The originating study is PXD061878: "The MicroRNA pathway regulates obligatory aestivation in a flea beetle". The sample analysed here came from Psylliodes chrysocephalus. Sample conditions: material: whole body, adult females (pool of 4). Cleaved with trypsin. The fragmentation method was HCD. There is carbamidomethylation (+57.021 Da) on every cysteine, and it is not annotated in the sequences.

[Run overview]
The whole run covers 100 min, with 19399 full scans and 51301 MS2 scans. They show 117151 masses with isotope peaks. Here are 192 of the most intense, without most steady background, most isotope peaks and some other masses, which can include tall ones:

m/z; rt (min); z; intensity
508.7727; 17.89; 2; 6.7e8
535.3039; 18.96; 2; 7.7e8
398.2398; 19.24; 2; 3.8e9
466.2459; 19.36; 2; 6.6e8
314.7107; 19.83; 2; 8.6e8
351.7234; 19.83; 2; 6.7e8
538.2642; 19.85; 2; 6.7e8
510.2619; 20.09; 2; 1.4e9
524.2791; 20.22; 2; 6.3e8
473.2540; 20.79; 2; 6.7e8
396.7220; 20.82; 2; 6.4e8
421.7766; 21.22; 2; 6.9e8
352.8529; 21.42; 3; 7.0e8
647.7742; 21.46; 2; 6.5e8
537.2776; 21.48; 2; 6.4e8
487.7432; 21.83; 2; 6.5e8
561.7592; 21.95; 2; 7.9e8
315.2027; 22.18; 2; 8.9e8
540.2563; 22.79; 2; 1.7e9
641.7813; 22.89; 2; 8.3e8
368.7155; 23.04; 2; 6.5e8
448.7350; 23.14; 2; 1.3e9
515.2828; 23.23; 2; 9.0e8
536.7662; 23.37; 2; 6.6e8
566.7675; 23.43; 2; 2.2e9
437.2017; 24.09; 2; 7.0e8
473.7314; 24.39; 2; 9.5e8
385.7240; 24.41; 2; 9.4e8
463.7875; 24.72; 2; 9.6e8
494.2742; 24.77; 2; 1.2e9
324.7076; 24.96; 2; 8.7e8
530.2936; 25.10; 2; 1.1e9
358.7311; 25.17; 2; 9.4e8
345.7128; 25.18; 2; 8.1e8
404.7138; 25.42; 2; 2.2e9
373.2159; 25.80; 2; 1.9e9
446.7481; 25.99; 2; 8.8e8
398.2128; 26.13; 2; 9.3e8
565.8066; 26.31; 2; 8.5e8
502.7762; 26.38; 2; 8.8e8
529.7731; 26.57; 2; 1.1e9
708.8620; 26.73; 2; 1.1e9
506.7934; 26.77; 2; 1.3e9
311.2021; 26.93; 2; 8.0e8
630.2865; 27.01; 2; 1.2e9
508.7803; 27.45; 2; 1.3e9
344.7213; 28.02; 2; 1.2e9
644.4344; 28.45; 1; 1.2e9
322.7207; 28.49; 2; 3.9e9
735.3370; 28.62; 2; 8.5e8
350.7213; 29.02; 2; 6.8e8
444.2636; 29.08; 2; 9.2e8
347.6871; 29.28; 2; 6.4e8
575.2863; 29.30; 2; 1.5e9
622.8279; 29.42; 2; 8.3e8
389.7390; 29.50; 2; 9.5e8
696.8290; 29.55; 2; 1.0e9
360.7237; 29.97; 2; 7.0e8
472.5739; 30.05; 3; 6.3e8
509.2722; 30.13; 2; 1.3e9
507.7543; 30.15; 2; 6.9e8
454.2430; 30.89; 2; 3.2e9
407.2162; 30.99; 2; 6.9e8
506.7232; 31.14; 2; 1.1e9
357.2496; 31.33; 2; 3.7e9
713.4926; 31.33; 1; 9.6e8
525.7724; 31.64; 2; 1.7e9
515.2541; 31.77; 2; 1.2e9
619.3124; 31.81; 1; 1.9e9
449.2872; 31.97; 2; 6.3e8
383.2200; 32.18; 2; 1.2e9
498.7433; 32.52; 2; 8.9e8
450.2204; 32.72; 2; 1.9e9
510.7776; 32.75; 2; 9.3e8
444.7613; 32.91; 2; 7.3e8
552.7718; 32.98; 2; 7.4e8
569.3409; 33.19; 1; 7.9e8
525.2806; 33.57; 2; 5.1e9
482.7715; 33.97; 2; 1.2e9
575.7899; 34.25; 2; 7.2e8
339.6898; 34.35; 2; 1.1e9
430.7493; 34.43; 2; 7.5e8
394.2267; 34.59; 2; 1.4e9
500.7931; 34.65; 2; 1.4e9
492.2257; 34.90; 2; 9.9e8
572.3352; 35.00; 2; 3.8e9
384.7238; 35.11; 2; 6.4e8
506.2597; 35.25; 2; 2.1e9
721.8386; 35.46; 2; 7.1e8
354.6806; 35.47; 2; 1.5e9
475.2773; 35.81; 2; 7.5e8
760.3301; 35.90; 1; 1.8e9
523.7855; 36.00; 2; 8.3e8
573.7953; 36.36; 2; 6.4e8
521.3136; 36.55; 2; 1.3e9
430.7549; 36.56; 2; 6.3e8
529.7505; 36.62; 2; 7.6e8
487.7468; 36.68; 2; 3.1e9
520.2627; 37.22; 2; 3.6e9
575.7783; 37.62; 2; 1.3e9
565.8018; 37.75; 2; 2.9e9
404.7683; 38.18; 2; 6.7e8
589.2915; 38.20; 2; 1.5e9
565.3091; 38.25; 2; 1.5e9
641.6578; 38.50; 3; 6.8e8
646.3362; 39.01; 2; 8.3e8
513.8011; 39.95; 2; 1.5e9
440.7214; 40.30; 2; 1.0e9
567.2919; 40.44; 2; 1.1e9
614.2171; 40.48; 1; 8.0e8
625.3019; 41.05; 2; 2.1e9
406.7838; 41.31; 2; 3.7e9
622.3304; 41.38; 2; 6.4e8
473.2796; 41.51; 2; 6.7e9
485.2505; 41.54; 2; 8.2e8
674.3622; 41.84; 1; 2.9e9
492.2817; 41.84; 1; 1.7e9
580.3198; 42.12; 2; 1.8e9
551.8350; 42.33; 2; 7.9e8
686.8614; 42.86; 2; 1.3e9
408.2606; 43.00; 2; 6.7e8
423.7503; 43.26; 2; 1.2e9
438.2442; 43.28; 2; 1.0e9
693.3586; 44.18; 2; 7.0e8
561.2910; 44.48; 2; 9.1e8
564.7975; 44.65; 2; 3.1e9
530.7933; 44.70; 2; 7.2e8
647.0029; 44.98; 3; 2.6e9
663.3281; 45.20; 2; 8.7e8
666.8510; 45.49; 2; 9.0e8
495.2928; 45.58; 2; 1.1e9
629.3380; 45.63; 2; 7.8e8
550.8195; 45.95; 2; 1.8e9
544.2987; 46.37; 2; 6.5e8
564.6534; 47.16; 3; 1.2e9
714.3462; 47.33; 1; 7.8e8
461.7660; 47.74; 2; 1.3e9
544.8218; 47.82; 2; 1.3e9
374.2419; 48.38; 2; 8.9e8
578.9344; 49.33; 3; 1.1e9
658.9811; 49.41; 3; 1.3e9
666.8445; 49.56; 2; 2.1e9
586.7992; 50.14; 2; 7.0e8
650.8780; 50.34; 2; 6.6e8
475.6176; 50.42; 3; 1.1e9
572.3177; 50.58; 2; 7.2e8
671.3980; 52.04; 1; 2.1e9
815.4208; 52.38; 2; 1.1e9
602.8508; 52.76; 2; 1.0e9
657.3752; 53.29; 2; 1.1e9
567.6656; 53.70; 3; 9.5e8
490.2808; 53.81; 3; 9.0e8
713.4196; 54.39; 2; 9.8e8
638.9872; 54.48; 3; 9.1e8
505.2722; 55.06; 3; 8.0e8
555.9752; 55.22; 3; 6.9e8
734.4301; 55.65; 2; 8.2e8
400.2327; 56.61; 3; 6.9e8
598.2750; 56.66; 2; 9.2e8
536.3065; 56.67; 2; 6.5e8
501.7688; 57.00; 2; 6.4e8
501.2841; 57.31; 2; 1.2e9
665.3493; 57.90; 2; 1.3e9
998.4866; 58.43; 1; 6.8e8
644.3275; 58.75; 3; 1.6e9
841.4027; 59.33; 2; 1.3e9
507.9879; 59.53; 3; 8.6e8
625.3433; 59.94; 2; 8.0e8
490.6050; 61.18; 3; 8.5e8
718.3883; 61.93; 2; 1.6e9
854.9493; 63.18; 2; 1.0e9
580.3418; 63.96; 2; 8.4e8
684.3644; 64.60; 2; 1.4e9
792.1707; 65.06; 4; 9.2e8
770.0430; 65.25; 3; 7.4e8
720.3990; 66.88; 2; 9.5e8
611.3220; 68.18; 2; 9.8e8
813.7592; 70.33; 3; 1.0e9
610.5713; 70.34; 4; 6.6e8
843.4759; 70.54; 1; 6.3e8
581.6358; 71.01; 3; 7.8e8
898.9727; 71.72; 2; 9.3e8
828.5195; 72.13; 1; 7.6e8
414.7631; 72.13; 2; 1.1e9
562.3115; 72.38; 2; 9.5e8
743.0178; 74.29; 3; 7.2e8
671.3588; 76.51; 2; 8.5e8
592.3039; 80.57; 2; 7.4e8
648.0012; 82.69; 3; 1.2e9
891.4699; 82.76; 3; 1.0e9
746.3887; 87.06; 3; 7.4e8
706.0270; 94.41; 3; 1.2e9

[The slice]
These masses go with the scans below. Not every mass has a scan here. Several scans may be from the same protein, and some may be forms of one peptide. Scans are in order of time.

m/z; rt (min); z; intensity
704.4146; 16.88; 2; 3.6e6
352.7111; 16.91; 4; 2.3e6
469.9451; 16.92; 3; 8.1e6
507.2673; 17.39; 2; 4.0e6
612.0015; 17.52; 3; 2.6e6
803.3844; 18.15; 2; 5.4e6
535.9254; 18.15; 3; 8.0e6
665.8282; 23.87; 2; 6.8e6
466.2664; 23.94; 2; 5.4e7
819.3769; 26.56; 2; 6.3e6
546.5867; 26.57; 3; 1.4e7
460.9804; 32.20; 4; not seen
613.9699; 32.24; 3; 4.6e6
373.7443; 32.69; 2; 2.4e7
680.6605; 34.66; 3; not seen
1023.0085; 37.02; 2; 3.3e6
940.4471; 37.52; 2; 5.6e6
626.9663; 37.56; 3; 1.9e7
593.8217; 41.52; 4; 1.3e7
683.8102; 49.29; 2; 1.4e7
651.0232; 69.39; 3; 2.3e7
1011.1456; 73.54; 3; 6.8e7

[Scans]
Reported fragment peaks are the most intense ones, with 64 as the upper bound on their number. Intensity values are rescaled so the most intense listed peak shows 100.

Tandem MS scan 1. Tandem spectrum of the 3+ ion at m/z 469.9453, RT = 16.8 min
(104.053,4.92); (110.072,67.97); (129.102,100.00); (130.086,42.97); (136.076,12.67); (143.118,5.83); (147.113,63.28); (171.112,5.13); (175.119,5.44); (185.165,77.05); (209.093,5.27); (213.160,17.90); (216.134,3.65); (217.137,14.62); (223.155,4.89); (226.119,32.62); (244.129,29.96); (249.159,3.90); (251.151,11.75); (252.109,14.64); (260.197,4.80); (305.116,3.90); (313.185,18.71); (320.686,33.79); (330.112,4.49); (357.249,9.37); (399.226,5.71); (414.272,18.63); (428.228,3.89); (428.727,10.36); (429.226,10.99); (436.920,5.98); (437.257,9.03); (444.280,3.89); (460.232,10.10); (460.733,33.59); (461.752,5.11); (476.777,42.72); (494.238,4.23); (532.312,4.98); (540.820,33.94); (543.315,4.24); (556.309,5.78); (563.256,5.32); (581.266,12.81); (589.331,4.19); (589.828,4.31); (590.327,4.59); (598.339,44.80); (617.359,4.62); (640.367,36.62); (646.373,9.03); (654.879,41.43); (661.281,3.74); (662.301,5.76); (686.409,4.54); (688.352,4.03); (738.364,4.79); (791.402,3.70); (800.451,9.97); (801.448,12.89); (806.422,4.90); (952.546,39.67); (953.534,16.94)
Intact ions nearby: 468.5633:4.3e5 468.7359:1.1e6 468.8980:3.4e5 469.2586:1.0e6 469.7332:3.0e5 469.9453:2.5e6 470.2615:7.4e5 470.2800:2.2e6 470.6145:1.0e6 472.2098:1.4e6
What it could be:
1) VLDKPSKPEGPLK, 99%
Matched peaks: 147.113 = y(1) | 260.197 = y(2) | 357.249 = y(3) | 414.272 = y(4) | 543.315 = y(5) | 952.546 = y(9) | 476.777 = y(9)++ | 540.820 = y(10)++ | 598.339 = y(11)++ | 399.226 = y(11)+++ | 654.879 = y(12)++ | 436.920 = y(12)+++ | 213.160 = b(2) | 640.367 = b(6) | 320.686 = b(6)++ | 129.102 = y(1)-H2O | 130.086 = y(1)-NH3 | 532.312 = y(10)-NH3++ | 589.331 = y(11)-H2O++ | 589.828 = y(11)-NH3++ | 185.165 = a(2) | 216.134 = int. SK | 244.129 = int. DK | 313.185 = int. KPS | 437.257 = y(12)+++ 13C | 590.327 = y(11)-NH3++ 13C

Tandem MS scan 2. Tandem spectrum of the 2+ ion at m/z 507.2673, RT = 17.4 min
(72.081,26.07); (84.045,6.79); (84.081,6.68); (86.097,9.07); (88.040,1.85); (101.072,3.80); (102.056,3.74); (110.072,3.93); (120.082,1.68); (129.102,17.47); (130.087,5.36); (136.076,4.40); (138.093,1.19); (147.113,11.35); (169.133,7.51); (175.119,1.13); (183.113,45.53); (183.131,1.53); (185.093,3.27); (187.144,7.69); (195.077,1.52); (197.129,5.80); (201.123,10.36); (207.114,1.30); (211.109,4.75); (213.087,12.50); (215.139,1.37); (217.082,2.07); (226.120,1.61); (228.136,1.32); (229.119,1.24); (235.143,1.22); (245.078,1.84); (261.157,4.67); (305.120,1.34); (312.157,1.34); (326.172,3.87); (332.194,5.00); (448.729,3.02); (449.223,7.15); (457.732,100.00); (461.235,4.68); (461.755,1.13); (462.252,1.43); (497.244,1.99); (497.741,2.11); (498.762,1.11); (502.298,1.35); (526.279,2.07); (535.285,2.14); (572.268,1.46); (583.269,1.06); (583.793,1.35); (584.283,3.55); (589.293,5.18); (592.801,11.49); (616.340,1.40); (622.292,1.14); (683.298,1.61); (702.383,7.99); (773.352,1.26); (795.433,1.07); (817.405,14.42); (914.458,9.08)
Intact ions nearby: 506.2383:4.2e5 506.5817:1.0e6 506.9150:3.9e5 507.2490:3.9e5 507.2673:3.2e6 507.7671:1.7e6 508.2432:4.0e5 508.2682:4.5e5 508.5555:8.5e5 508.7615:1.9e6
What it could be:
1) VPDLQEGQK, 99%
Matched peaks: 147.113 = y(1) | 332.194 = y(3) | 461.235 = y(4) | 589.293 = y(5) | 702.383 = y(6) | 817.405 = y(7) | 914.458 = y(8) | 457.732 = y(8)++ | 197.129 = b(2) | 312.157 = b(3) | 129.102 = y(1)-H2O | 130.087 = y(1)-NH3 | 572.268 = y(5)-NH3 | 448.729 = y(8)-H2O++ | 449.223 = y(8)-NH3++ | 535.285 = b(5)-H2O | 169.133 = a(2) | 185.093 = int. PD-CO | 201.123 = int. DL-CO | 213.087 = int. PD | 229.119 = int. DL | 326.172 = int. PDL | 583.269 = int. PDLQE | 72.081 = imm V | 84.045 = imm E-H2O | 84.081 = imm K-NH3 | 86.097 = imm L/I | 88.040 = imm D | 101.072 = imm Q | 102.056 = imm E

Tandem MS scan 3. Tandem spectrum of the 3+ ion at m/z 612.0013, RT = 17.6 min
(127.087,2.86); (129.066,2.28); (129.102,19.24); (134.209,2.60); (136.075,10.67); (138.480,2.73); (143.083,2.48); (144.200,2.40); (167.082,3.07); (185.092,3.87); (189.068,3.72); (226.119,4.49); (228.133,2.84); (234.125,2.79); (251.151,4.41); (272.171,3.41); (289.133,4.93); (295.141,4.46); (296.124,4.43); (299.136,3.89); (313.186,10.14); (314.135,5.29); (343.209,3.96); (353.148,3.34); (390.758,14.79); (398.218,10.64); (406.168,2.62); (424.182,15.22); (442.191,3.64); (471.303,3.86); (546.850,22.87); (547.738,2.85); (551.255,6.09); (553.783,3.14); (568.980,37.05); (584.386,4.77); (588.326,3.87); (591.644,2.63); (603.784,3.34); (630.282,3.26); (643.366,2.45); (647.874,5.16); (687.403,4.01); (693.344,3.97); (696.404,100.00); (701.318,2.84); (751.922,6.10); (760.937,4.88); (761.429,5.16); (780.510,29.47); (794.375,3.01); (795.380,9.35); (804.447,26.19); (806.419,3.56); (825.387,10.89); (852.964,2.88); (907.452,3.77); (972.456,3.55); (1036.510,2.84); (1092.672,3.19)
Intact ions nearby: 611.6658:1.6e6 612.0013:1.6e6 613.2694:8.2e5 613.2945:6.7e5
What it could be:
1) AGPSEPSDPSKPVIAKPR as its M+1 isotope, 99%
Matched peaks: 272.171 = y(2) | 471.303 = y(4) | 584.386 = y(5) | 780.510 = y(7) | 390.758 = y(7)++ | 1092.672 = y(10) | 546.850 = y(10)++ | 647.874 = y(12)++ | 696.404 = y(13)++ | 760.937 = y(14)++ | 804.447 = y(15)++ | 852.964 = y(16)++ | 568.980 = y(16)+++ | 129.066 = b(2) | 226.119 = b(3) | 442.191 = b(5) | 687.403 = y(13)-H2O++ | 751.922 = y(14)-H2O++ | 295.141 = b(4)-H2O | 424.182 = b(5)-H2O | 167.082 = int. PS-H2O | 185.092 = int. PS | 296.124 = int. PSE-H2O | 313.186 = int. PSK | 314.135 = int. PSE

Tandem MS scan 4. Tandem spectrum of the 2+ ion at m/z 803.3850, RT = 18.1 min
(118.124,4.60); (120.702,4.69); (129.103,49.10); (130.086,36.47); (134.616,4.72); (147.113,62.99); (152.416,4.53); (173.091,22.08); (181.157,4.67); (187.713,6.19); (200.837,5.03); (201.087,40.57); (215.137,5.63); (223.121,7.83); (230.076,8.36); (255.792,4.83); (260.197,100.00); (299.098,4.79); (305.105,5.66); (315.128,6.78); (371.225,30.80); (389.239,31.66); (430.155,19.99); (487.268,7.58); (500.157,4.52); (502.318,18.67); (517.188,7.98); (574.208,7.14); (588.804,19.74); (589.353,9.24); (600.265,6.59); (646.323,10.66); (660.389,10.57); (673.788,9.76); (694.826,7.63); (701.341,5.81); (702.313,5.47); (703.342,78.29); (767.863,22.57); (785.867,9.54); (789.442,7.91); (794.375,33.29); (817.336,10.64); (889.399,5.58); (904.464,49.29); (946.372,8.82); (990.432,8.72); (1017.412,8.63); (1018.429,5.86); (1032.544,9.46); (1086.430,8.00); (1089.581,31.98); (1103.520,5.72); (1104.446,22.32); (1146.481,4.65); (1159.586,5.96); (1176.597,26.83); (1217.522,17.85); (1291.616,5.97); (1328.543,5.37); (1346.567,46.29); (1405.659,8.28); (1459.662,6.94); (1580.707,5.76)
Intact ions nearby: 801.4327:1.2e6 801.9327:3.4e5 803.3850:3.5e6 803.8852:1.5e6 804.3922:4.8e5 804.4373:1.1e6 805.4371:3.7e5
What it could be:
1) AENDSGKDEASIEIK, 99%
Matched peaks: 147.113 = y(1) | 260.197 = y(2) | 389.239 = y(3) | 502.318 = y(4) | 589.353 = y(5) | 660.389 = y(6) | 789.442 = y(7) | 904.464 = y(8) | 1032.544 = y(9) | 1089.581 = y(10) | 1176.597 = y(11) | 588.804 = y(11)++ | 1291.616 = y(12) | 646.323 = y(12)++ | 1405.659 = y(13) | 703.342 = y(13)++ | 767.863 = y(14)++ | 201.087 = b(2) | 315.128 = b(3) | 430.155 = b(4) | 517.188 = b(5) | 574.208 = b(6) | 702.313 = b(7) | 817.336 = b(8) | 946.372 = b(9) | 1017.412 = b(10) | 1104.446 = b(11) | 1217.522 = b(12) | 1346.567 = b(13) | 673.788 = b(13)++ | 1459.662 = b(14) | 129.103 = y(1)-H2O | 130.086 = y(1)-NH3 | 371.225 = y(3)-H2O | 1159.586 = y(11)-NH3 | 694.826 = y(13)-NH3++ | 500.157 = b(5)-NH3 | 1086.430 = b(11)-H2O | 600.265 = b(12)-H2O++ | 1328.543 = b(13)-H2O | 173.091 = a(2) | 794.375 = prec-H2O++ | 230.076 = int. ND

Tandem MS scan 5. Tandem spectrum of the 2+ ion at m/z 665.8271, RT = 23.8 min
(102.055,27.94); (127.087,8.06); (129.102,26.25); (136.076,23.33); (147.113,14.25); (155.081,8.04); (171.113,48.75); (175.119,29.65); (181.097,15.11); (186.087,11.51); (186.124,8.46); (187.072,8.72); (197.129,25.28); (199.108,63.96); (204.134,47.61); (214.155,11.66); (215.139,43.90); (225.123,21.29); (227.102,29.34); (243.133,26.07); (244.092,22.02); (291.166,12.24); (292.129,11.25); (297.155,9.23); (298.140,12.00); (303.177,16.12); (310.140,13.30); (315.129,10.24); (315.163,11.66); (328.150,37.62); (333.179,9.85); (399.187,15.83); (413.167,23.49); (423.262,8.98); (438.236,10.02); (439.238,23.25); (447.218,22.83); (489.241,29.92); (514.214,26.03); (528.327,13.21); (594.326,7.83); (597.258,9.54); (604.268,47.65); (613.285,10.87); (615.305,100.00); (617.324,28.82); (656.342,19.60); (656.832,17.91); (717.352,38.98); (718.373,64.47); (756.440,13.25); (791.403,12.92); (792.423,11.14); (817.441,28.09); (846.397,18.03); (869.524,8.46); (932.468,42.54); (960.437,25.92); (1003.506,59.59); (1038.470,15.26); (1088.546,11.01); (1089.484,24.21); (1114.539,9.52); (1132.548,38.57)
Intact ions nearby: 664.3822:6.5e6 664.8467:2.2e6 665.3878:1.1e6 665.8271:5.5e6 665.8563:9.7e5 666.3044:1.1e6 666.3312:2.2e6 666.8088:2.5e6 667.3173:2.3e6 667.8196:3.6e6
What it could be:
1) TPEADVTGLNEGK, 99%
Matched peaks: 147.113 = y(1) | 204.134 = y(2) | 333.179 = y(3) | 447.218 = y(4) | 617.324 = y(6) | 718.373 = y(7) | 817.441 = y(8) | 932.468 = y(9) | 1003.506 = y(10) | 1132.548 = y(11) | 615.305 = y(12)++ | 199.108 = b(2) | 328.150 = b(3) | 399.187 = b(4) | 514.214 = b(5) | 613.285 = b(6) | 129.102 = y(1)-H2O | 186.124 = y(2)-H2O | 315.163 = y(3)-H2O | 1114.539 = y(11)-H2O | 181.097 = b(2)-H2O | 310.140 = b(3)-H2O | 171.113 = a(2) | 187.072 = int. AD | 227.102 = int. PE | 244.092 = int. NE | 298.140 = int. PEA | 413.167 = int. PEAD | 102.055 = imm E

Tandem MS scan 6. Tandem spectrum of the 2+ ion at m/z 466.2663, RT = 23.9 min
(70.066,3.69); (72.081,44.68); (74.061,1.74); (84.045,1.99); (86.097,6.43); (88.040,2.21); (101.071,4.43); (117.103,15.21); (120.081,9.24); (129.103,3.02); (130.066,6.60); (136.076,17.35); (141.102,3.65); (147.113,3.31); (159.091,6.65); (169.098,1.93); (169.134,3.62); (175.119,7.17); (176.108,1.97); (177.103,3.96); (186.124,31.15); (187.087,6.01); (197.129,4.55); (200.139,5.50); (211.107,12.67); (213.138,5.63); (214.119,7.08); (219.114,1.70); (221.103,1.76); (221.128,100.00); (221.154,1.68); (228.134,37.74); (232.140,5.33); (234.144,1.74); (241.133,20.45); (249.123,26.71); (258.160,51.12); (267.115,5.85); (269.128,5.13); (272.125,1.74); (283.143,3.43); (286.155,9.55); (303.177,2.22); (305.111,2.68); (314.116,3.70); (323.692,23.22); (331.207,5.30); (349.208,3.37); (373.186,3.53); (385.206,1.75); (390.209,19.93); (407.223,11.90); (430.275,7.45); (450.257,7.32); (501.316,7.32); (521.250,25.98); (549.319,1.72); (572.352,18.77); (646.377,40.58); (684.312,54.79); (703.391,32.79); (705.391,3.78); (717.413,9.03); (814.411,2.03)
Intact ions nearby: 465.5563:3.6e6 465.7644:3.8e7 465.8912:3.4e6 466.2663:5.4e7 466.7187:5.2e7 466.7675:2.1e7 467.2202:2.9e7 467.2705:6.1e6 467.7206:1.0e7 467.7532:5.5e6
What it could be:
1) WVPVTTTK, 98%
Matched peaks: 147.113 = y(1) | 349.208 = y(3) | 450.257 = y(4) | 646.377 = y(6) | 323.692 = y(6)++ | 286.155 = b(2) | 129.103 = y(1)-H2O | 258.160 = a(2) | 70.066 = imm P | 72.081 = imm V | 74.061 = imm T | 159.091 = imm W
Further peaks fit a co-eluting peptide: TFYMSAGR/2 at m/z 466.72, with 175.119 = y(1) | 232.140 = y(2) | 249.123 = b(2) | 303.177 = y(3) | 390.209 = y(4) | 521.250 = y(5) | 684.312 = y(6)

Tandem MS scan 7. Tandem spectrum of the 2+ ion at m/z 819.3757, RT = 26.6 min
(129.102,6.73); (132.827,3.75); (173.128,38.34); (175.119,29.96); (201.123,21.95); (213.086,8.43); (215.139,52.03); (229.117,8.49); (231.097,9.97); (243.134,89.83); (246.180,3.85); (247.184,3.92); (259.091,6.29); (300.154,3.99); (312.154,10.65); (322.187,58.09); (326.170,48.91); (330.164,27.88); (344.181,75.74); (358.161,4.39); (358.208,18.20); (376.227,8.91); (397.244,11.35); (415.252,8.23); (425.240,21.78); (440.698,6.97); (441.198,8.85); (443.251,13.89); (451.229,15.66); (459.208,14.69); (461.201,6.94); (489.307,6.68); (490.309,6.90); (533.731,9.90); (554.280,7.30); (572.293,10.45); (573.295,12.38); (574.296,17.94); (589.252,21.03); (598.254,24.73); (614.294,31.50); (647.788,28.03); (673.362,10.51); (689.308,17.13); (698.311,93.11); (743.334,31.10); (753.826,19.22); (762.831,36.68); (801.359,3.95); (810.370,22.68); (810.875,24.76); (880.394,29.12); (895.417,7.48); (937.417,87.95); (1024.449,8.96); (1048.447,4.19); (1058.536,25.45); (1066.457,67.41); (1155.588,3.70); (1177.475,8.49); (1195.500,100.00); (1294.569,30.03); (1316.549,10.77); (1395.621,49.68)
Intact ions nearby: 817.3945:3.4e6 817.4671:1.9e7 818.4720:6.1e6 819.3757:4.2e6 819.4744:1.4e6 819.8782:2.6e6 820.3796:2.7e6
What it could be:
1) IETVEEGHEYEFR, 99%
Matched peaks: 175.119 = y(1) | 322.187 = y(2) | 451.229 = y(3) | 614.294 = y(4) | 743.334 = y(5) | 880.394 = y(6) | 440.698 = y(6)++ | 937.417 = y(7) | 1066.457 = y(8) | 533.731 = y(8)++ | 1195.500 = y(9) | 598.254 = y(9)++ | 1294.569 = y(10) | 647.788 = y(10)++ | 1395.621 = y(11) | 698.311 = y(11)++ | 762.831 = y(12)++ | 243.134 = b(2) | 344.181 = b(3) | 443.251 = b(4) | 572.293 = b(5) | 895.417 = b(8) | 1024.449 = b(9) | 1048.447 = y(8)-H2O | 589.252 = y(9)-H2O++ | 689.308 = y(11)-H2O++ | 753.826 = y(12)-H2O++ | 326.170 = b(3)-H2O | 425.240 = b(4)-H2O | 554.280 = b(5)-H2O | 215.139 = a(2) | 415.252 = a(4) | 810.370 = prec-H2O++ | 173.128 = int. TV-CO | 201.123 = int. TV | 213.086 = int. ET-H2O | 229.117 = int. VE | 231.097 = int. ET | 259.091 = int. EE | 312.154 = int. ETV-H2O | 330.164 = int. ETV | 358.161 = int. VEE | 459.208 = int. ETVE | 810.875 = prec-H2O++ 13C

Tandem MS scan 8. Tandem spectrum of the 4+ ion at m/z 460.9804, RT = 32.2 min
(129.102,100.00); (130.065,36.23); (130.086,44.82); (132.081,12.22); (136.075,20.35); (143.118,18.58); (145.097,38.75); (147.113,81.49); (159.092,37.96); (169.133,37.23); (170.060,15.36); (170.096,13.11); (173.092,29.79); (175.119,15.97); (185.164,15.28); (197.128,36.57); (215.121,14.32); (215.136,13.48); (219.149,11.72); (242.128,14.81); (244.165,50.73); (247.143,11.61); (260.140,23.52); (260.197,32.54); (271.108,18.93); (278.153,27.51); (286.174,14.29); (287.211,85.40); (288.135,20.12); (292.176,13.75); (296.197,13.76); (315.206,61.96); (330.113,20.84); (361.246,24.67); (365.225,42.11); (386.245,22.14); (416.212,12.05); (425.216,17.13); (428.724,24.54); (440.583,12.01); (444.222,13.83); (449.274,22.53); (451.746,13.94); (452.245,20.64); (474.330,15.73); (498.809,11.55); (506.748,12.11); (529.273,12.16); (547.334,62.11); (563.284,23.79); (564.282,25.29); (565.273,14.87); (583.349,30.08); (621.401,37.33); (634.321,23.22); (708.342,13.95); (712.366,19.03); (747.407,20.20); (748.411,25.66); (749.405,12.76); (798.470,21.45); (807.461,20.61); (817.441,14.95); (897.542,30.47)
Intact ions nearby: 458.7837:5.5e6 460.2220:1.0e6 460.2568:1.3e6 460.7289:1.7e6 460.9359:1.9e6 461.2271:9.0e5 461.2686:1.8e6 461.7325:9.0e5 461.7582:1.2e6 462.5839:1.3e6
What it could be:
1) IKIDNEDYHTSFVMK as its M+1 isotope, 80%
2) another sequence or form, 20%
Matched peaks: 147.113 = y(1) | 278.153 = y(2) | 712.366 = y(6) | 425.216 = y(7)++ | 506.748 = y(8)++ | 565.273 = b(14)+++ | 129.102 = y(1)-H2O | 130.086 = y(1)-NH3 | 260.140 = y(2)-H2O | 416.212 = y(7)-H2O++ | 169.133 = b(3)-H2O++ | 136.075 = imm Y

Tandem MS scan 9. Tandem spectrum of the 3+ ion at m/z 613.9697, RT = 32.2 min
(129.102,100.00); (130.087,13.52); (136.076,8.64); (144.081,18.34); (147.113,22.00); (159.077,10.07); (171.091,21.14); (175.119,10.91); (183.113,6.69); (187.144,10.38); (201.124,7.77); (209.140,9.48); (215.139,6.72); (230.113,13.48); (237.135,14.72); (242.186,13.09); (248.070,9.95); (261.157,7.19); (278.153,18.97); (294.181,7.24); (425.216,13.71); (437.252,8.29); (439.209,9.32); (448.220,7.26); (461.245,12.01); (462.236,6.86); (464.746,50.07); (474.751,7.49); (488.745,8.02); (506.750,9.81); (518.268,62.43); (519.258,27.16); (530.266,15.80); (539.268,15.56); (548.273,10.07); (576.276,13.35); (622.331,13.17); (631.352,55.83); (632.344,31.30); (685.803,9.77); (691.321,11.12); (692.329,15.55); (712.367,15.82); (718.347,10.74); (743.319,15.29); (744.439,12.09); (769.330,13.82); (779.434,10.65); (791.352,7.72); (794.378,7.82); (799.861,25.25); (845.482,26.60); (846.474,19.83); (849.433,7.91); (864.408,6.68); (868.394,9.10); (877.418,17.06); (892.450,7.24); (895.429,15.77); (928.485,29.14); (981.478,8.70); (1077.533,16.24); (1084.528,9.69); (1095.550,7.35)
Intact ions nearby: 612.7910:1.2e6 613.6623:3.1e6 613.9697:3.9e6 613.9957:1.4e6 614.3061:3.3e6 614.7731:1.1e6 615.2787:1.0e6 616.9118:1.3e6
What it could be:
1) IKIDNEDYHTSFVMK, 99%
Matched peaks: 147.113 = y(1) | 278.153 = y(2) | 712.367 = y(6) | 849.433 = y(7) | 425.216 = y(7)++ | 506.750 = y(8)++ | 685.803 = y(11)++ | 743.319 = y(12)++ | 799.861 = y(13)++ | 576.276 = y(14)+++ | 242.186 = b(2) | 129.102 = y(1)-H2O | 130.087 = y(1)-NH3 | 791.352 = y(13)-NH3++ | 136.076 = imm Y
Further peaks fit a co-eluting peptide: HVTVGQDGTVTIIGTQGR/3 at m/z 613.66, with 175.119 = y(1) | 237.135 = b(2) | 437.252 = b(4) | 461.245 = y(4) | 518.268 = y(5) | 622.331 = b(6) | 631.352 = y(6) | 744.439 = y(7) | 794.378 = b(8) | 845.482 = y(8) | 895.429 = b(9) | 1095.550 = b(11)

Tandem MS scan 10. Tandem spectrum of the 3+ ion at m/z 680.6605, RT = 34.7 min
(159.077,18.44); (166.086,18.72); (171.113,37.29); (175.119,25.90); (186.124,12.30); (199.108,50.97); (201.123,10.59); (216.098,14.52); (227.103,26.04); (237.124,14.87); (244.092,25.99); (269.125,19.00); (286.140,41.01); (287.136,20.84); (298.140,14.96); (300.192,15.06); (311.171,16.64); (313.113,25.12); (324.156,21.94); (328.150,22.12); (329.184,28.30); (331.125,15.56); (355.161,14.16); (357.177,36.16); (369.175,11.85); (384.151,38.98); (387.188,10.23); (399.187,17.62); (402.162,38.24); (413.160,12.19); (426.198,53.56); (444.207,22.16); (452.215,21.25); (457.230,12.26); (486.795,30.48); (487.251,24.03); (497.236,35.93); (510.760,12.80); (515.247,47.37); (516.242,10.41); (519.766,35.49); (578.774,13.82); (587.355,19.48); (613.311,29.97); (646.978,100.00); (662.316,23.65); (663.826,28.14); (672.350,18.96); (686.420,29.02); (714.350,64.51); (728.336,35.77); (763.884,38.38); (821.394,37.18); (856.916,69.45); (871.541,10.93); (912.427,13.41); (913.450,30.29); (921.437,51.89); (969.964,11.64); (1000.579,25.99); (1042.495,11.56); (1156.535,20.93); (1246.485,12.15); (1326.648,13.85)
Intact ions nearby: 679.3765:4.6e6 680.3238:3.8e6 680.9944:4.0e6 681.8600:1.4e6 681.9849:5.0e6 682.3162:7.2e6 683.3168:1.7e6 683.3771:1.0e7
Against scan 5, the neutral mass is about 709.32 Da heavier. Recurring here: that scan's b(2), b(3) and b(4). Moved by the same mass, divided by the ion's charge: that scan's y(2) to 913.450 (y(7) here), y(3) to 1042.495 (y(8) here), y(4) to 1156.535 (y(9) here), y(6) to 1326.648 (y(11) here), y(12)++ to 969.964 (y(17)++ here).
What it could be:
1) TPEADVTGLNEGKDYQFR, 99%
Matched peaks: 175.119 = y(1) | 613.311 = y(4) | 728.336 = y(5) | 913.450 = y(7) | 457.230 = y(7)++ | 1042.495 = y(8) | 1156.535 = y(9) | 578.774 = y(9)++ | 1326.648 = y(11) | 663.826 = y(11)++ | 763.884 = y(13)++ | 821.394 = y(14)++ | 856.916 = y(15)++ | 921.437 = y(16)++ | 969.964 = y(17)++ | 646.978 = y(17)+++ | 199.108 = b(2) | 328.150 = b(3) | 399.187 = b(4) | 912.427 = y(16)-H2O++ | 171.113 = a(2) | 286.140 = int. ADV | 298.140 = int. PEA | 357.177 = int. LNE | 387.188 = int. ADVT

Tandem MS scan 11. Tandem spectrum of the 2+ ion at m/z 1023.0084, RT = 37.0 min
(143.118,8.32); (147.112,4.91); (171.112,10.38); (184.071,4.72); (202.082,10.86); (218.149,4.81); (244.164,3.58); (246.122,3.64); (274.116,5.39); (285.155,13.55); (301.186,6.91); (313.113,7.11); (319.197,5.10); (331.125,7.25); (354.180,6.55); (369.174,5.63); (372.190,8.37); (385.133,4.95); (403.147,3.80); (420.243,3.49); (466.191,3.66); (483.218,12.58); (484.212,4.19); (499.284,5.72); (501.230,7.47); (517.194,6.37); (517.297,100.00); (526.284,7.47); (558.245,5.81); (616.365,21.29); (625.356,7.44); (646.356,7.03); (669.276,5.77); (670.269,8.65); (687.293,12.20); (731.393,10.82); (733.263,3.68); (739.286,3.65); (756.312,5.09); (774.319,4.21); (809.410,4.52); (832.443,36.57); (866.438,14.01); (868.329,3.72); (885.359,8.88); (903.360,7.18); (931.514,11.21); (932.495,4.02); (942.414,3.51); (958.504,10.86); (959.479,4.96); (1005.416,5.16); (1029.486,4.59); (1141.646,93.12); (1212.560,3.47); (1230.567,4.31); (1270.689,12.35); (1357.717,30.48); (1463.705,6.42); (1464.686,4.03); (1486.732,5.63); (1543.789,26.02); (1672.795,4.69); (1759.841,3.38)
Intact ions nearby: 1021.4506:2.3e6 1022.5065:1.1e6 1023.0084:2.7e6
What it could be:
1) AVNSEGESEPLVTDVPTTAK as its M+1 isotope, 99%
Matched peaks: 147.112 = y(1) | 218.149 = y(2) | 319.197 = y(3) | 420.243 = y(4) | 517.297 = y(5) | 616.365 = y(6) | 731.393 = y(7) | 832.443 = y(8) | 931.514 = y(9) | 1141.646 = y(11) | 1270.689 = y(12) | 1357.717 = y(13) | 1543.789 = y(15) | 1759.841 = y(17) | 171.112 = b(2) | 285.155 = b(3) | 372.190 = b(4) | 501.230 = b(5) | 558.245 = b(6) | 687.293 = b(7) | 774.319 = b(8) | 903.360 = b(9) | 1212.560 = b(12) | 301.186 = y(3)-H2O | 499.284 = y(5)-H2O | 354.180 = b(4)-H2O | 483.218 = b(5)-H2O | 669.276 = b(7)-H2O | 670.269 = b(7)-NH3 | 756.312 = b(8)-H2O | 885.359 = b(9)-H2O | 143.118 = a(2) | 184.071 = int. NS-H2O | 202.082 = int. NS | 313.113 = int. NSE-H2O | 331.125 = int. NSE | 403.147 = int. SEGE | 526.284 = int. PLVTD | 625.356 = int. PLVTDV

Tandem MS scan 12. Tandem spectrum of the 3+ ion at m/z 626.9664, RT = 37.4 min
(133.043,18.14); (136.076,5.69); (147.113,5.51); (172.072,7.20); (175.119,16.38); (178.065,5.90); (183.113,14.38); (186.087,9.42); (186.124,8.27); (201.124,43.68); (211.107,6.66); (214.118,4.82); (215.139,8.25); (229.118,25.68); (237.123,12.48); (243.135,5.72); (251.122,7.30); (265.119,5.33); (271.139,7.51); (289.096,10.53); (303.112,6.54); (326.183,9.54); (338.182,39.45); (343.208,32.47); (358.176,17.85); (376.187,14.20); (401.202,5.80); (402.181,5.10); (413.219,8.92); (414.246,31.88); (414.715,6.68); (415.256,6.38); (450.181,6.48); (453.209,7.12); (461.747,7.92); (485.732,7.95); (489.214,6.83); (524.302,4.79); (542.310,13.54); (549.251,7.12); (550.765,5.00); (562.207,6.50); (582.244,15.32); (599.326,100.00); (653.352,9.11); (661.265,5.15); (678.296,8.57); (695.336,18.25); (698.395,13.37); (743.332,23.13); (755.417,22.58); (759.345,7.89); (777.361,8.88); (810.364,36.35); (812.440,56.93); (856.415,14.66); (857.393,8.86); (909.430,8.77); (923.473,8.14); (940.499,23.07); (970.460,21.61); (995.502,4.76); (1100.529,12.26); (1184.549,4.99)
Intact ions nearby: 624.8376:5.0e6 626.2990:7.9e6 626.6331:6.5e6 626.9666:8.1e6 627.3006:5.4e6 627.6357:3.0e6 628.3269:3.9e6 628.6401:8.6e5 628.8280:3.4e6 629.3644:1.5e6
What it could be:
1) IENRDDINVDLEDYR, 99%
Matched peaks: 175.119 = y(1) | 338.182 = y(2) | 453.209 = y(3) | 695.336 = y(5) | 810.364 = y(6) | 909.430 = y(7) | 243.135 = b(2) | 743.332 = b(6) | 856.415 = b(7) | 970.460 = b(8) | 485.732 = b(8)++ | 1184.549 = b(10) | 215.139 = a(2) | 136.076 = imm Y

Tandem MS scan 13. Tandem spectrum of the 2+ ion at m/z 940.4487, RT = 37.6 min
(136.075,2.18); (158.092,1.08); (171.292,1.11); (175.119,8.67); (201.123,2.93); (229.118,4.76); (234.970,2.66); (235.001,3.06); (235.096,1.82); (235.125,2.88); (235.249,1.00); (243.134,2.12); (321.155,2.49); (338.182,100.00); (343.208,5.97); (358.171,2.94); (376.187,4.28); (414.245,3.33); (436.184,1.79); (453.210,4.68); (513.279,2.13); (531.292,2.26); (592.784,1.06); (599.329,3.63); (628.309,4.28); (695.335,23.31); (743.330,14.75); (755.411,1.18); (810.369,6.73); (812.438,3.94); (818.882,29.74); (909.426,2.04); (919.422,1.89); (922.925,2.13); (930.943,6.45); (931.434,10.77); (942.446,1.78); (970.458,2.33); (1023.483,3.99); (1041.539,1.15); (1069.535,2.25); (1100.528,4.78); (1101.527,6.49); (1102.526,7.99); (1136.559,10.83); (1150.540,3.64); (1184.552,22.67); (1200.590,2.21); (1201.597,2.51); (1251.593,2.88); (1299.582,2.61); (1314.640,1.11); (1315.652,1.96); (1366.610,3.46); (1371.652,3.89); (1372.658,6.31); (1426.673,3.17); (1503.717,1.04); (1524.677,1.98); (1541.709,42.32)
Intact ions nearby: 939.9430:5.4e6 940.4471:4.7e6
What it could be:
1) IENRDDINVDLEDYR as its M+1 isotope, 99%
Matched peaks: 175.119 = y(1) | 338.182 = y(2) | 453.210 = y(3) | 695.335 = y(5) | 810.369 = y(6) | 909.426 = y(7) | 1023.483 = y(8) | 1136.559 = y(9) | 1251.593 = y(10) | 1366.610 = y(11) | 818.882 = y(13)++ | 243.134 = b(2) | 513.279 = b(4) | 628.309 = b(5) | 743.330 = b(6) | 970.458 = b(8) | 1069.535 = b(9) | 1184.552 = b(10) | 592.784 = b(10)++ | 1426.673 = b(12) | 1541.709 = b(13) | 158.092 = y(1)-NH3 | 321.155 = y(2)-NH3 | 436.184 = y(3)-NH3 | 1524.677 = b(13)-NH3 | 1041.539 = a(9) | 930.943 = prec-H2O++ | 931.434 = prec-NH3++ | 201.123 = int. DI-CO | 229.118 = int. DI | 136.075 = imm Y

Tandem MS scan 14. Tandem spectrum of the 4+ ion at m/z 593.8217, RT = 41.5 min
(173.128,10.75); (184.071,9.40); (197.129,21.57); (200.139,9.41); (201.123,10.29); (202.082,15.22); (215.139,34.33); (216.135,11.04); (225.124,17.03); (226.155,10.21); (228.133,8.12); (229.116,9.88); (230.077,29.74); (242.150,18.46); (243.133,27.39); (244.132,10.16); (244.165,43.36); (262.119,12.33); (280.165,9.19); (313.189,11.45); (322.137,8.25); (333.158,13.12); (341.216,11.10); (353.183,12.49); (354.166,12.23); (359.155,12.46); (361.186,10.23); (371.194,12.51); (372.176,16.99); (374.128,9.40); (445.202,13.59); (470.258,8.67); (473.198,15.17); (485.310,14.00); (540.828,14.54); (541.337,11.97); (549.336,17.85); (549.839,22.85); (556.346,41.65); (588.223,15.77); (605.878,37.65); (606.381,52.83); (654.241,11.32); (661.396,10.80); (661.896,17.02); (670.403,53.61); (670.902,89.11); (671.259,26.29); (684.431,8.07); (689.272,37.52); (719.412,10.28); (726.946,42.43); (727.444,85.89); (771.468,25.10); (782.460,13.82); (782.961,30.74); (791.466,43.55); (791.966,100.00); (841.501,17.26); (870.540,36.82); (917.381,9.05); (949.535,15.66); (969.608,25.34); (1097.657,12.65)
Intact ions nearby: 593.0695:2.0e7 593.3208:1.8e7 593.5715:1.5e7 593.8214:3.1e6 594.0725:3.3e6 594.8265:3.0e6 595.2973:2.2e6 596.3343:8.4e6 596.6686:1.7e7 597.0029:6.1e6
What it could be:
1) NDSGVDTVEIELQVVSKPSKPK as its M+3 isotope, 99%
Matched peaks: 244.165 = y(2) | 556.346 = y(5) | 684.431 = y(6) | 771.468 = y(7) | 870.540 = y(8) | 969.608 = y(9) | 485.310 = y(9)++ | 1097.657 = y(10) | 549.336 = y(10)++ | 605.878 = y(11)++ | 670.403 = y(12)++ | 726.946 = y(13)++ | 791.466 = y(14)++ | 230.077 = b(2) | 374.128 = b(4) | 473.198 = b(5) | 588.223 = b(6) | 689.272 = b(7) | 917.381 = b(9) | 226.155 = y(2)-H2O | 540.828 = y(10)-NH3++ | 661.396 = y(12)-H2O++ | 661.896 = y(12)-NH3++ | 782.460 = y(14)-H2O++ | 782.961 = y(14)-NH3++ | 671.259 = b(7)-H2O | 202.082 = a(2) | 445.202 = a(5) | 173.128 = int. TV-CO | 200.139 = int. QV-CO | 201.123 = int. TV | 215.139 = int. EI-CO | 216.135 = int. SK | 225.124 = int. EI-H2O | 228.133 = int. QV | 229.116 = int. VE | 242.150 = int. LQ | 243.133 = int. EI | 313.189 = int. SKP | 341.216 = int. LQV | 353.183 = int. ELQ-H2O | 354.166 = int. EIE-H2O | 359.155 = int. DSGV | 371.194 = int. ELQ | 372.176 = int. EIE | 470.258 = int. ELQV | 549.839 = y(10)++ 13C | 606.381 = y(11)++ 13C | 670.902 = y(12)++ 13C | 727.444 = y(13)++ 13C | 791.966 = y(14)++ 13C

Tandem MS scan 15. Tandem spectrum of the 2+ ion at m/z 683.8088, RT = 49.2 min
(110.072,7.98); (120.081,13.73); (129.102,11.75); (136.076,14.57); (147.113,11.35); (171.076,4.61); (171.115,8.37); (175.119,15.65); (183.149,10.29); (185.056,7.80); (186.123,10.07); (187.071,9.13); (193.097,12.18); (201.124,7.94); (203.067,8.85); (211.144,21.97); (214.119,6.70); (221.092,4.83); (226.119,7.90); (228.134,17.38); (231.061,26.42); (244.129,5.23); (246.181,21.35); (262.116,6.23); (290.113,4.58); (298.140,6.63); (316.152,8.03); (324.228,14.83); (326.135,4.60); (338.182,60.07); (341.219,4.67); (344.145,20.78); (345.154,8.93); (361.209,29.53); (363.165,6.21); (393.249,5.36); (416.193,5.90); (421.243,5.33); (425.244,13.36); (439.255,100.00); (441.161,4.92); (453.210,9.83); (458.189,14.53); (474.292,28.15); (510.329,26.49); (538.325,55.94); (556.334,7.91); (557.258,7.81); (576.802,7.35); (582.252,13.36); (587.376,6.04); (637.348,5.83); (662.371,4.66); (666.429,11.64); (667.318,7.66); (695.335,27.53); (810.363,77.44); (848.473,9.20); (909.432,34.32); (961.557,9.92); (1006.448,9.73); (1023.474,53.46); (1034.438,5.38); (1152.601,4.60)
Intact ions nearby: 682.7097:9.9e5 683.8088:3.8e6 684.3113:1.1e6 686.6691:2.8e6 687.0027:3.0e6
Against scan 12, the neutral mass is about 512.27 Da lighter. The peaks in common include scan 12's y(1), y(2), y(3), y(5), y(6) and y(7). Shifted by that mass: scan 12's b(6) to 231.061 (b(2) here), b(7) to 344.145 (b(3) here), b(8) to 458.189 (b(4) here).
What it could be:
1) DDINVDLEDYR, 99%
Matched peaks: 175.119 = y(1) | 338.182 = y(2) | 453.210 = y(3) | 582.252 = y(4) | 695.335 = y(5) | 810.363 = y(6) | 909.432 = y(7) | 1023.474 = y(8) | 231.061 = b(2) | 344.145 = b(3) | 458.189 = b(4) | 557.258 = b(5) | 1006.448 = y(8)-NH3 | 326.135 = b(3)-H2O | 441.161 = b(4)-NH3 | 203.067 = a(2) | 316.152 = a(3) | 186.123 = int. NV-CO | 214.119 = int. NV | 228.134 = int. IN | 136.076 = imm Y

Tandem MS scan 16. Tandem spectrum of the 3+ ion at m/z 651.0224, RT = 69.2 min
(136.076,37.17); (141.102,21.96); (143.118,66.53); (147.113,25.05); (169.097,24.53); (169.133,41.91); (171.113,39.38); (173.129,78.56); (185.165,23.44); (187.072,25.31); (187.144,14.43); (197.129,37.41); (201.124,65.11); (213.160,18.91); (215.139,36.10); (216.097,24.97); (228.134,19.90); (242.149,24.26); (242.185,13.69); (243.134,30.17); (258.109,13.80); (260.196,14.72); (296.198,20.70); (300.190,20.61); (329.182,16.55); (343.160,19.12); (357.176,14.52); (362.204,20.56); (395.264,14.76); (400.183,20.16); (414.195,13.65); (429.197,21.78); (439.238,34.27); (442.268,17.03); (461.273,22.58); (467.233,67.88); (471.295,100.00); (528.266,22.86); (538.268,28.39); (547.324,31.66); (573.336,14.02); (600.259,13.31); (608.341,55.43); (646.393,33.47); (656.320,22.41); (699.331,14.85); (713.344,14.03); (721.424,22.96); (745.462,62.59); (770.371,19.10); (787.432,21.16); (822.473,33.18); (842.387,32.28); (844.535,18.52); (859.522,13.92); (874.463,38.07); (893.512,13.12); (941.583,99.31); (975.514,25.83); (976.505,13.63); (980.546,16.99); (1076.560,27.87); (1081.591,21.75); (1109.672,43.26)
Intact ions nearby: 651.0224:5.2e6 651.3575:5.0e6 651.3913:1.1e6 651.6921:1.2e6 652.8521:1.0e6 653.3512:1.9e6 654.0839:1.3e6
What it could be:
1) LEADVQGEPAPVVVWTLK, 99%
Matched peaks: 147.113 = y(1) | 260.196 = y(2) | 547.324 = y(4) | 646.393 = y(5) | 745.462 = y(6) | 844.535 = y(7) | 941.583 = y(8) | 471.295 = y(8)++ | 1109.672 = y(10) | 243.134 = b(2) | 429.197 = b(4) | 528.266 = b(5) | 656.320 = b(6) | 713.344 = b(7) | 842.387 = b(8) | 242.185 = y(2)-H2O | 215.139 = a(2) | 296.198 = int. PVV | 343.160 = int. DVQ | 395.264 = int. PVVV | 400.183 = int. DVQG | 414.195 = int. ADVQ

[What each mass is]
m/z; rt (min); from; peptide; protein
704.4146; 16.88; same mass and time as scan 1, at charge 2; VLDKPSKPEGPLK; non-specific serine/threonine protein kinase (A0A9P0CR31)
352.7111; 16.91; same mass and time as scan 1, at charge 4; VLDKPSKPEGPLK; non-specific serine/threonine protein kinase (A0A9P0CR31)
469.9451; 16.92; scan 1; VLDKPSKPEGPLK; non-specific serine/threonine protein kinase (A0A9P0CR31)
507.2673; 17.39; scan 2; VPDLQEGQK; non-specific serine/threonine protein kinase (A0A9P0CR31)
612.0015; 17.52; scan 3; AGPSEPSDPSKPVIAKPR as its M+1 isotope; non-specific serine/threonine protein kinase (A0A9P0CR31)
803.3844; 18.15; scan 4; AENDSGKDEASIEIK; non-specific serine/threonine protein kinase (A0A9P0CR31)
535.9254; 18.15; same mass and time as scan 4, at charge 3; AENDSGKDEASIEIK; non-specific serine/threonine protein kinase (A0A9P0CR31)
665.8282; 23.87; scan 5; TPEADVTGLNEGK; non-specific serine/threonine protein kinase (A0A9P0CR31)
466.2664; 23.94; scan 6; WVPVTTTK; non-specific serine/threonine protein kinase (A0A9P0CR31)
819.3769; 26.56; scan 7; IETVEEGHEYEFR; non-specific serine/threonine protein kinase (A0A9P0CR31)
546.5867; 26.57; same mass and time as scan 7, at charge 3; IETVEEGHEYEFR; non-specific serine/threonine protein kinase (A0A9P0CR31)
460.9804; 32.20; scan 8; IKIDNEDYHTSFVMK as its M+1 isotope (uncertain); non-specific serine/threonine protein kinase (A0A9P0CR31), if the peptide is right
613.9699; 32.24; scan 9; IKIDNEDYHTSFVMK; non-specific serine/threonine protein kinase (A0A9P0CR31)
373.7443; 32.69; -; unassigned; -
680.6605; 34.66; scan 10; TPEADVTGLNEGKDYQFR; non-specific serine/threonine protein kinase (A0A9P0CR31)
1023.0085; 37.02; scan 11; AVNSEGESEPLVTDVPTTAK as its M+1 isotope; non-specific serine/threonine protein kinase (A0A9P0CR31)
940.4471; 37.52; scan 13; IENRDDINVDLEDYR as its M+1 isotope; non-specific serine/threonine protein kinase (A0A9P0CR31)
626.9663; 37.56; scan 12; IENRDDINVDLEDYR; non-specific serine/threonine protein kinase (A0A9P0CR31)
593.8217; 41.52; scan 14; NDSGVDTVEIELQVVSKPSKPK as its M+3 isotope; non-specific serine/threonine protein kinase (A0A9P0CR31)
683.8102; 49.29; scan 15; DDINVDLEDYR; non-specific serine/threonine protein kinase (A0A9P0CR31)
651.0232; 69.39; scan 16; LEADVQGEPAPVVVWTLK; non-specific serine/threonine protein kinase (A0A9P0CR31)
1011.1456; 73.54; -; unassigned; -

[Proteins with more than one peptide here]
- Scans 1, 2, 3, 4, 5, 6, 7, 9, 10, 11, 12, 13, 14, 15 and 16: 14 peptides of non-specific serine/threonine protein kinase (PSYICH_LOCUS4557, A0A9P0CR31). These scans cover residues 3715-3727, 3734-3751, 3775-3792, 3802-3816, 3832-3853, 3896-3921, 3924-3943, 4010-4018, 4091-4105 and 4125-4152 of its 8904 residues. Scan 8 may belong here too.